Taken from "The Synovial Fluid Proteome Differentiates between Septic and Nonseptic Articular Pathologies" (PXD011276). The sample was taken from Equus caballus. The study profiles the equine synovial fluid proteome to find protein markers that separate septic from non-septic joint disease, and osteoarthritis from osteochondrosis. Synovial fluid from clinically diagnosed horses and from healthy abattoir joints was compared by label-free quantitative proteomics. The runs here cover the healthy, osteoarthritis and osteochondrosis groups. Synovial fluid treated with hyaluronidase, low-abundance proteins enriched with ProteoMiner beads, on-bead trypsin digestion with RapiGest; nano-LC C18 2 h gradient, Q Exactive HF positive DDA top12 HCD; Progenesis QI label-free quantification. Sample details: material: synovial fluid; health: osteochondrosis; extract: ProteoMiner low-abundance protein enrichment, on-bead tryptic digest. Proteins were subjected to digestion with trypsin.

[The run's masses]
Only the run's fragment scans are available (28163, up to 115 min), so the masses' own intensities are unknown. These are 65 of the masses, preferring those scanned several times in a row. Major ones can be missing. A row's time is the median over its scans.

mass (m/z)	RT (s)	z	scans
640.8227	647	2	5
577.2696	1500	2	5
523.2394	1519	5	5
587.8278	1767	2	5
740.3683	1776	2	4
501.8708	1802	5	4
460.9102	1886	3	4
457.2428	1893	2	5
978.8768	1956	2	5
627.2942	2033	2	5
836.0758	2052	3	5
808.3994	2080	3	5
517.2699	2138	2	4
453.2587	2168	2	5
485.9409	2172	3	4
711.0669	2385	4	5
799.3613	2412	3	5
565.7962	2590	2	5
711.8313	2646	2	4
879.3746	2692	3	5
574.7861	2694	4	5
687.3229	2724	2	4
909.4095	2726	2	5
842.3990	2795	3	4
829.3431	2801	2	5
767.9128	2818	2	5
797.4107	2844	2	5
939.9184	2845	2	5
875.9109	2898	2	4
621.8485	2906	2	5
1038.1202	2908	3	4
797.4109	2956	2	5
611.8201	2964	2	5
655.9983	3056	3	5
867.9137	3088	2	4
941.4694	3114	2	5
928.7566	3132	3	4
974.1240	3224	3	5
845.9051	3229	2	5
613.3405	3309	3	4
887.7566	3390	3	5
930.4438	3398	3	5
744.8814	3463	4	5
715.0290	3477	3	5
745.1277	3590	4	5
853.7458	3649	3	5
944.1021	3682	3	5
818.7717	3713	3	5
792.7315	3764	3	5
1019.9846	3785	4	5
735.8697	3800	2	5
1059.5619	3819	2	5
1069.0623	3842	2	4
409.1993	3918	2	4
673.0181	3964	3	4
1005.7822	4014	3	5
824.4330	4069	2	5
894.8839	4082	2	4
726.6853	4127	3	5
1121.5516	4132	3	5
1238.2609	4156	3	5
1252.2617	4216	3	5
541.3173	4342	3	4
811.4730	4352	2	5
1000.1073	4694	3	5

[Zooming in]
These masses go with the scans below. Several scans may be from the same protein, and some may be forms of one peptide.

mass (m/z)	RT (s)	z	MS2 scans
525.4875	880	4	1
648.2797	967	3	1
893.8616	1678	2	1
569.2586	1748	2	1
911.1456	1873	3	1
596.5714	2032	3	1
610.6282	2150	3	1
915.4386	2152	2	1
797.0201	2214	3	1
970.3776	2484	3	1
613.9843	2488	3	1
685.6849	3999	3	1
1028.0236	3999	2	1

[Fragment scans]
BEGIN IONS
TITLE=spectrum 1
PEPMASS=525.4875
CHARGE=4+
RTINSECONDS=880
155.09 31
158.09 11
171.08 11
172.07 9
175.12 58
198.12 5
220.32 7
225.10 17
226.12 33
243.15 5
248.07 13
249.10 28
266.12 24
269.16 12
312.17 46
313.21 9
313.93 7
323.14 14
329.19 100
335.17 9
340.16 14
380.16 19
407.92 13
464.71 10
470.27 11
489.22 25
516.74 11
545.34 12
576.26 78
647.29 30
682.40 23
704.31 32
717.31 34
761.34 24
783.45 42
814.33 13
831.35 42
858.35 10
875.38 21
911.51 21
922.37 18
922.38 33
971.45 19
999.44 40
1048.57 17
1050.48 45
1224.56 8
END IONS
Peptide call: RR[+0.9840]EC[+57.0215]NNPAPQNGGASC[+57.0215]PGR [0.75]; R[+0.9840]REC[+57.0215]NNPAPQNGGASC[+57.0215]PGR [0.05]; RREC[+57.0215]N[+0.9840]NPAPQNGGASC[+57.0215]PGR [0.05]
The peaks do not settle the modification site.
Annotated peaks for the first candidate: {"329.19": "y3", "576.26": "y5", "175.12": "y1", "312.17": "y3-NH3", "831.35": "b6", "999.44": "b8", "717.31": "b5", "226.12": "internal-PQ", "704.31": "y7", "647.29": "y6", "489.22": "y4", "761.34": "y8", "875.38": "y9", "971.45": "a8", "340.16": "internal-PQN", "814.33": "b6-NH3", "248.07": "internal-SC[+57.0215]", "158.09": "y1-NH3", "464.71": "b7++", "858.35": "y9-NH3", "172.07": "internal-NG", "1224.56": "b10", "198.12": "internal-PQ-CO"}

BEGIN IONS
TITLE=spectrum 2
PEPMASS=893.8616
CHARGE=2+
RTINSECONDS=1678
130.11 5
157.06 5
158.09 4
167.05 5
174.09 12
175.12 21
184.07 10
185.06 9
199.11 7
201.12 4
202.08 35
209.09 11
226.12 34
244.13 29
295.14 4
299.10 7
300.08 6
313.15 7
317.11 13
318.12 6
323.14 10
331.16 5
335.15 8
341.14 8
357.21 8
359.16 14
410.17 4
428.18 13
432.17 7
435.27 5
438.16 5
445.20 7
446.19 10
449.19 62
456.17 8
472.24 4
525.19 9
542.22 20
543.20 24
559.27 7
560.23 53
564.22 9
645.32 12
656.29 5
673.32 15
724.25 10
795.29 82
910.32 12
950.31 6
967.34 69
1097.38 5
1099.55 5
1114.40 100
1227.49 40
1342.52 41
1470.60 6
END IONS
Peptide call: NSDKDIFGDAC[+57.0215]DNC[+57.0215]R [0.99]
Annotated peaks: {"1114.40": "y9", "795.29": "y6", "967.34": "y8", "449.19": "y3", "560.23": "b5", "1342.52": "y11", "1227.49": "y10", "202.08": "b2", "244.13": "internal-DK", "543.20": "b5-NH3", "175.12": "y1", "542.22": "b5-H2O", "673.32": "b6", "359.16": "internal-DKD", "317.11": "b3", "428.18": "b4-NH3", "910.32": "y7", "645.32": "a6", "174.09": "a2", "724.25": "y5", "184.07": "b2-H2O", "446.19": "internal-SDKD", "185.06": "b2-NH3", "564.22": "y4", "335.15": "y2", "357.21": "internal-KDI", "299.10": "b3-H2O", "313.15": "internal-SDK-H2O", "445.20": "b4", "432.17": "y3-NH3", "318.12": "y2-NH3", "300.08": "b3-NH3", "1470.60": "y12", "950.31": "y8-NH3", "1097.38": "y9-NH3", "331.16": "internal-SDK", "656.29": "b6-NH3", "158.09": "y1-NH3", "472.24": "internal-DKDI"}

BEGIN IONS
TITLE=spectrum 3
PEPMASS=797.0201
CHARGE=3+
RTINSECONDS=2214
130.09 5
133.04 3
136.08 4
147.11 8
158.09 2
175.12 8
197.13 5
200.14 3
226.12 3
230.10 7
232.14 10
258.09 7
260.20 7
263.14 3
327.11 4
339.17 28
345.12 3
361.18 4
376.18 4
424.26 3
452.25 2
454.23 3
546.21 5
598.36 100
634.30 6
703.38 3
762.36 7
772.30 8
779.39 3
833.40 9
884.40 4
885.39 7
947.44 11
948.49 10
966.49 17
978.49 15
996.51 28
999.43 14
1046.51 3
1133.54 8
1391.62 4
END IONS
Peptide call: N[+0.9840]C[+57.0215]RNPELNPC[+57.0215]SVNAQC[+57.0215]IEGR [0.50]; NC[+57.0215]RN[+0.9840]PELNPC[+57.0215]SVNAQC[+57.0215]IEGR [0.45]
The peaks do not settle the modification site.
Annotated peaks for the first candidate: {"999.43": "b8", "947.44": "y8", "232.14": "y2", "833.40": "y7", "175.12": "y1", "772.30": "b6", "1133.54": "y10", "885.39": "b7", "762.36": "y6", "634.30": "y5", "546.21": "b4", "327.11": "internal-PC[+57.0215]S-H2O", "361.18": "y3", "345.12": "internal-PC[+57.0215]S", "1046.51": "y9", "133.04": "imm C(cam)", "454.23": "internal-NPEL", "158.09": "y1-NH3"}

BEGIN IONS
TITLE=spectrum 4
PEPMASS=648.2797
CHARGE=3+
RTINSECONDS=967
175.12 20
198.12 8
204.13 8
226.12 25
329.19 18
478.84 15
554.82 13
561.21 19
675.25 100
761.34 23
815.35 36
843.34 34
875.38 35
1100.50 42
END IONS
Peptide call: REC[+57.0215]N[+0.9840]NPAPQNGGASC[+57.0215]PGR [0.80]; REC[+57.0215]NN[+0.9840]PAPQNGGASC[+57.0215]PGR [0.05]
The peaks do not settle the modification site.
Annotated peaks for the first candidate: {"675.25": "b5", "1100.50": "y11", "815.35": "a7", "875.38": "y9", "843.34": "b7", "226.12": "internal-PQ", "761.34": "y8", "175.12": "y1", "561.21": "b4", "329.19": "y3", "198.12": "internal-PQ-CO"}

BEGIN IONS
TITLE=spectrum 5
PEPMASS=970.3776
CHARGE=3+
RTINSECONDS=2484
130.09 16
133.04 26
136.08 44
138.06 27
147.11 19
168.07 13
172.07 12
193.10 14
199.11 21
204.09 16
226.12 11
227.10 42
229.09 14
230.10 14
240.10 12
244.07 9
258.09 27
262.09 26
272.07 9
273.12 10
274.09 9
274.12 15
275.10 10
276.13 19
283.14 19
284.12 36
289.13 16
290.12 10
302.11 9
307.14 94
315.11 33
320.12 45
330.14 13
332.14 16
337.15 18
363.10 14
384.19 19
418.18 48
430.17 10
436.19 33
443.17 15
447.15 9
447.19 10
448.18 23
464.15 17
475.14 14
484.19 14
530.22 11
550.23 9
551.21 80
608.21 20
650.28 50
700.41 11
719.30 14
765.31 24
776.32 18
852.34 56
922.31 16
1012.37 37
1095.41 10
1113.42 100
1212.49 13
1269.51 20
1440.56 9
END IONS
Peptide call: DGFQC[+57.0215]GPC[+57.0215]PEGYTGNGVTC[+57.0215]SDVDEC[+57.0215]K [0.99]
Annotated peaks: {"1113.42": "y9", "307.14": "y2", "551.21": "y4", "852.34": "y7", "650.28": "y5", "418.18": "y3-H2O", "320.12": "b3", "136.08": "imm Y", "227.10": "internal-PE", "1012.37": "y8", "284.12": "internal-PEG", "315.11": "internal-C[+57.0215]GP", "436.19": "y3", "258.09": "internal-PC[+57.0215]", "262.09": "internal-TC[+57.0215]", "133.04": "imm C(cam)", "765.31": "y6", "448.18": "b4", "199.11": "internal-PE-CO", "1269.51": "y11", "608.21": "b5", "276.13": "internal-FQ", "147.11": "y1", "464.15": "internal-TC[+57.0215]SD", "130.09": "y1-NH3", "289.13": "y2-H2O", "922.31": "b8", "443.17": "internal-QC[+57.0215]GP", "230.10": "internal-PC[+57.0215]-CO", "475.14": "internal-C[+57.0215]GPC[+57.0215]", "363.10": "internal-C[+57.0215]SD", "229.09": "internal-GNG", "484.19": "internal-PC[+57.0215]PE", "1212.49": "y10", "330.14": "internal-TGNG", "172.07": "internal-GN", "430.17": "b4-H2O", "1095.41": "y9-H2O", "290.12": "y2-NH3", "273.12": "internal-TGN", "447.19": "internal-PEGY", "302.11": "b3-H2O", "244.07": "internal-TC[+57.0215]-H2O"}

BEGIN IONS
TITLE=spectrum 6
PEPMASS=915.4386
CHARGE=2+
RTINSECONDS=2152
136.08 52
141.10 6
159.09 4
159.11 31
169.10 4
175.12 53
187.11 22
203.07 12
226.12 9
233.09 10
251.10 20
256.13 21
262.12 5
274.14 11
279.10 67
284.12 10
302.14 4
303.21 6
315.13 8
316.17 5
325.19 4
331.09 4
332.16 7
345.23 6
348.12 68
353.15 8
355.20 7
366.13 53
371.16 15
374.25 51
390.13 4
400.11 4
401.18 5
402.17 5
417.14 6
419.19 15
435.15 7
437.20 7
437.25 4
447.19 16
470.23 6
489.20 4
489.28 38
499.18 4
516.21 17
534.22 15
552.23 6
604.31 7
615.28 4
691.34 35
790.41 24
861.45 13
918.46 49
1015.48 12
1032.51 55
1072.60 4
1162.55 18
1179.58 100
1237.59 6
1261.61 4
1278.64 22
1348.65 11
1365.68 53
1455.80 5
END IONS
Peptide call: YDSVSVFNGAVSDDAKR [0.99]
Annotated peaks: {"1179.58": "y11", "348.12": "b3-H2O", "279.10": "b2", "1032.51": "y10", "175.12": "y1", "366.13": "b3", "1365.68": "y13", "136.08": "imm Y", "374.25": "y3", "918.46": "y9", "489.28": "y4", "691.34": "y6", "159.11": "internal-SV-CO", "790.41": "y7", "187.11": "internal-SV", "1278.64": "y12", "256.13": "internal-SVS-H2O", "251.10": "a2", "1162.55": "y11-NH3", "447.19": "b4-H2O", "534.22": "b5-H2O", "861.45": "y8", "203.07": "internal-DS", "1015.48": "y10-NH3", "274.14": "internal-SVS", "1348.65": "y13-NH3", "284.12": "internal-DSV-H2O", "604.31": "y5", "303.21": "y2", "552.23": "b5", "262.12": "internal-FN", "302.14": "internal-DSV", "169.10": "internal-SV-H2O", "1261.61": "y12-NH3"}

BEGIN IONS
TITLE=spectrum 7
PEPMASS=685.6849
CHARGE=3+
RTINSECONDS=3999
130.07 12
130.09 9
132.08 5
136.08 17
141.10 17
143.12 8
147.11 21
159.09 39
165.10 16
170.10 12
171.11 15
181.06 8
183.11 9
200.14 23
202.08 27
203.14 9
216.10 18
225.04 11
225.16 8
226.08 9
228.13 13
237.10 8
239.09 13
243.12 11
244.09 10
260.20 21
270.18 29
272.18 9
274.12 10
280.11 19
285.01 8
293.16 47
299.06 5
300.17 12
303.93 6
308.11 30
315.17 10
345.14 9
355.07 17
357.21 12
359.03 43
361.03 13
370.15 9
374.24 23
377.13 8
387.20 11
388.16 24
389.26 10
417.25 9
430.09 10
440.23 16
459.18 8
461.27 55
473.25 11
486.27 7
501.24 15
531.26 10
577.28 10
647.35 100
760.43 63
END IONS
Peptide call: LGVFC[+57.0215]FSQENIIWSNLK [0.99]
Annotated peaks: {"647.35": "y5", "760.43": "y6", "461.27": "y4", "159.09": "imm W", "270.18": "b3", "388.16": "internal-WSN", "374.24": "y3", "147.11": "y1", "260.20": "y2", "171.11": "b2", "501.24": "internal-IWSN", "357.21": "y3-NH3", "387.20": "internal-IWS", "315.17": "internal-SNL", "577.28": "b5", "389.26": "a4", "130.09": "y1-NH3", "417.25": "b4", "345.14": "internal-SQE", "370.15": "internal-WSN-H2O", "143.12": "a2", "459.18": "internal-SQEN"}

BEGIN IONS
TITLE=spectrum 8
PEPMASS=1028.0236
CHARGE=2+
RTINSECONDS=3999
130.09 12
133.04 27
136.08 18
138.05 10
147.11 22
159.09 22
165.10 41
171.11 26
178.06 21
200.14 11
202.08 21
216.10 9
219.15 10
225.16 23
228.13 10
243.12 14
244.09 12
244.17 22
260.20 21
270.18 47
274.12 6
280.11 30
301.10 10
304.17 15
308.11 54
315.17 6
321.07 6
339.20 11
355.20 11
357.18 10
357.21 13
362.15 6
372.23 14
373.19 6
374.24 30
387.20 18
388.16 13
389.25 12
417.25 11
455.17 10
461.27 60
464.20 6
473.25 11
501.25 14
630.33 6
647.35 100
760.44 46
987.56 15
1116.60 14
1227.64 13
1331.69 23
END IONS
The same neutral mass as scan 7, in a different charge state and at about the same time. The peaks in common include scan 7's b3, b4, y1, y2, y3, y4, y5 and y6.
Peptide call: LGVFC[+57.0215]FSQENIIWSNLK [0.99]
Annotated peaks: {"647.35": "y5", "461.27": "y4", "308.11": "internal-FC[+57.0215]", "270.18": "b3", "760.44": "y6", "374.24": "y3", "280.11": "internal-FC[+57.0215]-CO", "133.04": "imm C(cam)", "171.11": "b2", "1331.69": "y11", "147.11": "y1", "159.09": "imm W", "260.20": "y2", "202.08": "internal-SN", "387.20": "internal-IWS", "304.17": "internal-GVF", "987.56": "y8", "501.25": "internal-IWSN", "1116.60": "y9", "1227.64": "y10-NH3", "357.21": "y3-NH3", "388.16": "internal-WSN", "389.25": "a4", "130.09": "y1-NH3", "244.09": "internal-EN", "417.25": "b4", "200.14": "internal-NI-CO", "228.13": "internal-NI", "357.18": "internal-ENI", "455.17": "internal-FC[+57.0215]F", "216.10": "internal-SQ", "315.17": "internal-SNL", "630.33": "y5-NH3", "464.20": "internal-GVFC[+57.0215]", "274.12": "internal-WS"}

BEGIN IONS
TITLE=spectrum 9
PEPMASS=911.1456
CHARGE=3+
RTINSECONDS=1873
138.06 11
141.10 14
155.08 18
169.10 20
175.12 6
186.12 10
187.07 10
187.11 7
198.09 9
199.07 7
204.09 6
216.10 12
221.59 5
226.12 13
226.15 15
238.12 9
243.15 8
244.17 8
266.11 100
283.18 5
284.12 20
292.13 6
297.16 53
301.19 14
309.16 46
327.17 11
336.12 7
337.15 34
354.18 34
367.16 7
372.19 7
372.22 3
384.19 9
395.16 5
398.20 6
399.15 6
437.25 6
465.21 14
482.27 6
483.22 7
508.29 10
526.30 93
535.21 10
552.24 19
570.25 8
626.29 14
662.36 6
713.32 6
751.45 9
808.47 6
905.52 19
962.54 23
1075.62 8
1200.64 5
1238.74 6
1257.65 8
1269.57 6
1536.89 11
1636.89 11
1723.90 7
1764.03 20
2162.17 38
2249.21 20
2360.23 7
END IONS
Peptide call: EGPAQSPGEDARPGPPLLGPGPKPGAGPK [0.99]
Annotated peaks: {"266.11": "b3-H2O", "526.30": "y6", "297.16": "internal-PAQ", "309.16": "internal-GPGP", "2162.17": "y23", "337.15": "b4-H2O", "354.18": "internal-GPAQ", "962.54": "y11", "169.10": "internal-PA", "2249.21": "y24", "1764.03": "y19", "284.12": "b3", "905.52": "y10", "552.24": "b6-H2O", "155.08": "internal-GP", "226.15": "y2-H2O", "465.21": "b5-H2O", "141.10": "internal-PA-CO", "301.19": "y3", "626.29": "internal-PGEDAR", "226.12": "internal-GPA", "216.10": "internal-QS", "1536.89": "y17", "508.29": "internal-PKPGAG", "187.07": "b2", "751.45": "y8", "198.09": "internal-QS-H2O", "384.19": "internal-PAQS", "244.17": "y2", "570.25": "b6", "1075.62": "y12", "483.22": "b5", "808.47": "y9", "399.15": "internal-PGED", "283.18": "y3-H2O", "372.22": "y4"}

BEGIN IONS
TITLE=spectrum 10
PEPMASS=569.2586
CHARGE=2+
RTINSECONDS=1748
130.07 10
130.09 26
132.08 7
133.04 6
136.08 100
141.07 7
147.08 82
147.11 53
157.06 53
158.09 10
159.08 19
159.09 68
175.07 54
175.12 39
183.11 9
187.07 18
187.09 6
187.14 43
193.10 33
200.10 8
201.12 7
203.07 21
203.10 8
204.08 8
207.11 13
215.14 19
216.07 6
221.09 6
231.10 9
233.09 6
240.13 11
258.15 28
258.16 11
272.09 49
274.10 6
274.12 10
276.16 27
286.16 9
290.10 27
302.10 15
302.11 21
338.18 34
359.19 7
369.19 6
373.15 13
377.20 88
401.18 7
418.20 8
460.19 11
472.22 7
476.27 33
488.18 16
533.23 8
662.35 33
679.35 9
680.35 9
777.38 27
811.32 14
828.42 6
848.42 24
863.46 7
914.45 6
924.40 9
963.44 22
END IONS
Peptide call: SSDADWVTEK [0.99]
Annotated peaks: {"377.20": "y3", "147.08": "a2", "159.09": "imm W", "175.07": "b2", "157.06": "b2-H2O", "147.11": "y1", "272.09": "b3-H2O", "476.27": "y4", "662.35": "y5", "258.15": "y2-H2O", "276.16": "y2", "290.10": "b3", "777.38": "y6", "130.09": "y1-NH3", "848.42": "y7", "963.44": "y8", "302.11": "internal-DW", "203.07": "internal-SD", "159.08": "internal-DA-CO", "187.07": "internal-DA", "488.18": "internal-DADW", "302.10": "internal-DAD", "373.15": "internal-ADW", "258.16": "internal-WV-CO", "274.12": "internal-DW-CO", "183.11": "internal-VT-H2O", "286.16": "internal-WV", "231.10": "internal-TE", "203.10": "internal-TE-CO", "401.18": "internal-DWV", "201.12": "internal-VT", "359.19": "y3-H2O", "472.22": "internal-ADWV", "274.10": "internal-SDA"}

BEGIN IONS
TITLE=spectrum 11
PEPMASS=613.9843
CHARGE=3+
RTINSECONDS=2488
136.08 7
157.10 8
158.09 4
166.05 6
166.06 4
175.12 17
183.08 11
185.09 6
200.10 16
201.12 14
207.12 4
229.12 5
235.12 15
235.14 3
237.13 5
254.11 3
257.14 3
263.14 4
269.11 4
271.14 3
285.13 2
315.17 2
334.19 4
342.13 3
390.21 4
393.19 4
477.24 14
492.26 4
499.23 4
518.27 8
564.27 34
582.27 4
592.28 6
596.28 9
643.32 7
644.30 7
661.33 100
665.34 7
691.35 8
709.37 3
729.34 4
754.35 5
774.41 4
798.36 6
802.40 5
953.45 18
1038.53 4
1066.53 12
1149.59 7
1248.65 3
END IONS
Peptide call: AQASPHVFDLLPSSSQR [0.99]
Annotated peaks: {"661.33": "y6", "564.27": "y5", "953.45": "b9", "175.12": "y1", "200.10": "b2", "235.12": "internal-PH", "477.24": "y4", "201.12": "internal-DL-CO", "1066.53": "b10", "183.08": "b2-NH3", "596.28": "internal-PHVFD", "691.35": "b7", "157.10": "internal-SP-CO", "644.30": "y6-NH3", "1149.59": "y10", "643.32": "y6-H2O", "185.09": "internal-SP", "592.28": "b6", "229.12": "internal-DL", "237.13": "internal-HV", "207.12": "internal-PH-CO", "390.21": "y3", "334.19": "internal-PHV", "158.09": "y1-NH3", "393.19": "internal-ASPH", "774.41": "y7", "1038.53": "a10", "499.23": "internal-HVFD", "254.11": "b3-NH3", "709.37": "internal-PHVFDL", "271.14": "b3", "1248.65": "y11"}

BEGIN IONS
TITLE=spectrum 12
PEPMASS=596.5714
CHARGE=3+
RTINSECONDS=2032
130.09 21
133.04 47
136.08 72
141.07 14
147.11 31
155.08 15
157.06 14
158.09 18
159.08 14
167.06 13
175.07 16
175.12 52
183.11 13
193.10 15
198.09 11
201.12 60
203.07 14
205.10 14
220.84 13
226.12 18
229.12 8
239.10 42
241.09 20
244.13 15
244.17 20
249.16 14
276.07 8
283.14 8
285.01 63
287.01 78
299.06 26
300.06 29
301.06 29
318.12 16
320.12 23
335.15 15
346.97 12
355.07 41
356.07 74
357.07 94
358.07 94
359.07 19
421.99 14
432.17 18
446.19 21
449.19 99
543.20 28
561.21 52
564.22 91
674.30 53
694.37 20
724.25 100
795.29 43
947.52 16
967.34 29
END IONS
Relative to scan 2, the neutral mass is about 0.98 Da heavier. Recurring here: that scan's y1, y2, y3, y4, y5, y6 and y8. Moved by the same mass: that scan's b2 to 203.07, b4 to 446.19, b5 to 561.21, b6 to 674.30.
Peptide call: N[+0.9840]SDKDIFGDAC[+57.0215]DNC[+57.0215]R [0.98]
Annotated peaks: {"724.25": "y5", "449.19": "y3", "564.22": "y4", "674.30": "b6", "561.21": "b5", "175.12": "y1", "133.04": "imm C(cam)", "795.29": "y6", "967.34": "y8", "543.20": "b5-H2O", "320.12": "internal-FGD", "446.19": "b4", "432.17": "y3-NH3", "158.09": "y1-NH3", "318.12": "y2-NH3", "175.07": "a2", "335.15": "y2", "203.07": "b2"}

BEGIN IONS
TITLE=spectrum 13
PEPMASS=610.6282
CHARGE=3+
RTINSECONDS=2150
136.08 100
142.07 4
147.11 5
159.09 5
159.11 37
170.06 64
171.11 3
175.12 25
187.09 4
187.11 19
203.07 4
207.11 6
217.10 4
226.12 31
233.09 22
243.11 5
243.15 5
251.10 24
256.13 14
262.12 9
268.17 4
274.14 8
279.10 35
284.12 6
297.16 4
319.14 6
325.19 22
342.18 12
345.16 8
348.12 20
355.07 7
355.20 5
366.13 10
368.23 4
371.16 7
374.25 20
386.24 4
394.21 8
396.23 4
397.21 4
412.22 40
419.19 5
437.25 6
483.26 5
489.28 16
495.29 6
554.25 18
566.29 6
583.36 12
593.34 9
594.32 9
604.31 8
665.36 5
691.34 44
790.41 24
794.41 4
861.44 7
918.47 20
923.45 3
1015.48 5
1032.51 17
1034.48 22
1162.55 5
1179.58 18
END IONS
The same neutral mass as scan 6, at another charge and at about the same time. The peaks in common include scan 6's y4, y5, y6, y7, y8, y9, y10 and y11.
Peptide call: YDSVSVFNGAVSDDAKR [0.99]
Annotated peaks: {"136.08": "imm Y", "691.34": "y6", "159.11": "internal-SV-CO", "279.10": "b2", "175.12": "y1", "251.10": "a2", "790.41": "y7", "348.12": "b3-H2O", "918.47": "y9", "374.25": "y3", "187.11": "internal-SV", "1179.58": "y11", "1032.51": "y10", "489.28": "y4", "256.13": "internal-SVS-H2O", "342.18": "internal-NGAV", "366.13": "b3", "262.12": "internal-FN", "604.31": "y5", "274.14": "internal-SVS", "861.44": "y8", "319.14": "internal-FNG", "1162.55": "y11-NH3", "243.11": "internal-NGA", "1015.48": "y10-NH3", "203.07": "internal-DS", "171.11": "internal-AV"}

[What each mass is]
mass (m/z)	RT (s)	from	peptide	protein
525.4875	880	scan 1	RR[+0.9840]EC[+57.0215]NNPAPQNGGASC[+57.0215]PGR (site uncertain)	C8A
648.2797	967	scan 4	REC[+57.0215]N[+0.9840]NPAPQNGGASC[+57.0215]PGR (site uncertain)	C8A
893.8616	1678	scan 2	NSDKDIFGDAC[+57.0215]DNC[+57.0215]R	THBS4
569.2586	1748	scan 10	SSDADWVTEK	CFB
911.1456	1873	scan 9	EGPAQSPGEDARPGPPLLGPGPKPGAGPK	PCOLCE
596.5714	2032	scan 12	N[+0.9840]SDKDIFGDAC[+57.0215]DNC[+57.0215]R	THBS4
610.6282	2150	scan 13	YDSVSVFNGAVSDDAKR	PCOLCE
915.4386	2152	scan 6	YDSVSVFNGAVSDDAKR	PCOLCE
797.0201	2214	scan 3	N[+0.9840]C[+57.0215]RNPELNPC[+57.0215]SVNAQC[+57.0215]IEGR (site uncertain)	THBS4
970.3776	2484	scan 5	DGFQC[+57.0215]GPC[+57.0215]PEGYTGNGVTC[+57.0215]SDVDEC[+57.0215]K	THBS4
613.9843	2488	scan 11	AQASPHVFDLLPSSSQR	THBS4
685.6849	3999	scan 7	LGVFC[+57.0215]FSQENIIWSNLK	THBS4
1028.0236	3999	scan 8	LGVFC[+57.0215]FSQENIIWSNLK	THBS4

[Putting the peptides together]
- Scans 1 and 4: 2 peptides of Complement C8 alpha chain (C8A, A0A5F5PQS3). These scans cover residues 564-582 of its 589 residues.
- Scans 2, 3, 5, 7, 8, 11 and 12: 5 peptides of Thrombospondin-4 (THBS4, F7E0P3). These scans cover residues 24-40, 306-331, 423-442, 533-547 and 921-937 of its 961 residues.
- Scans 6, 9 and 13: 2 peptides of Procollagen C-endopeptidase enhancer (PCOLCE, F6WZ69). These scans cover residues 251-267 and 316-344 of its 495 residues.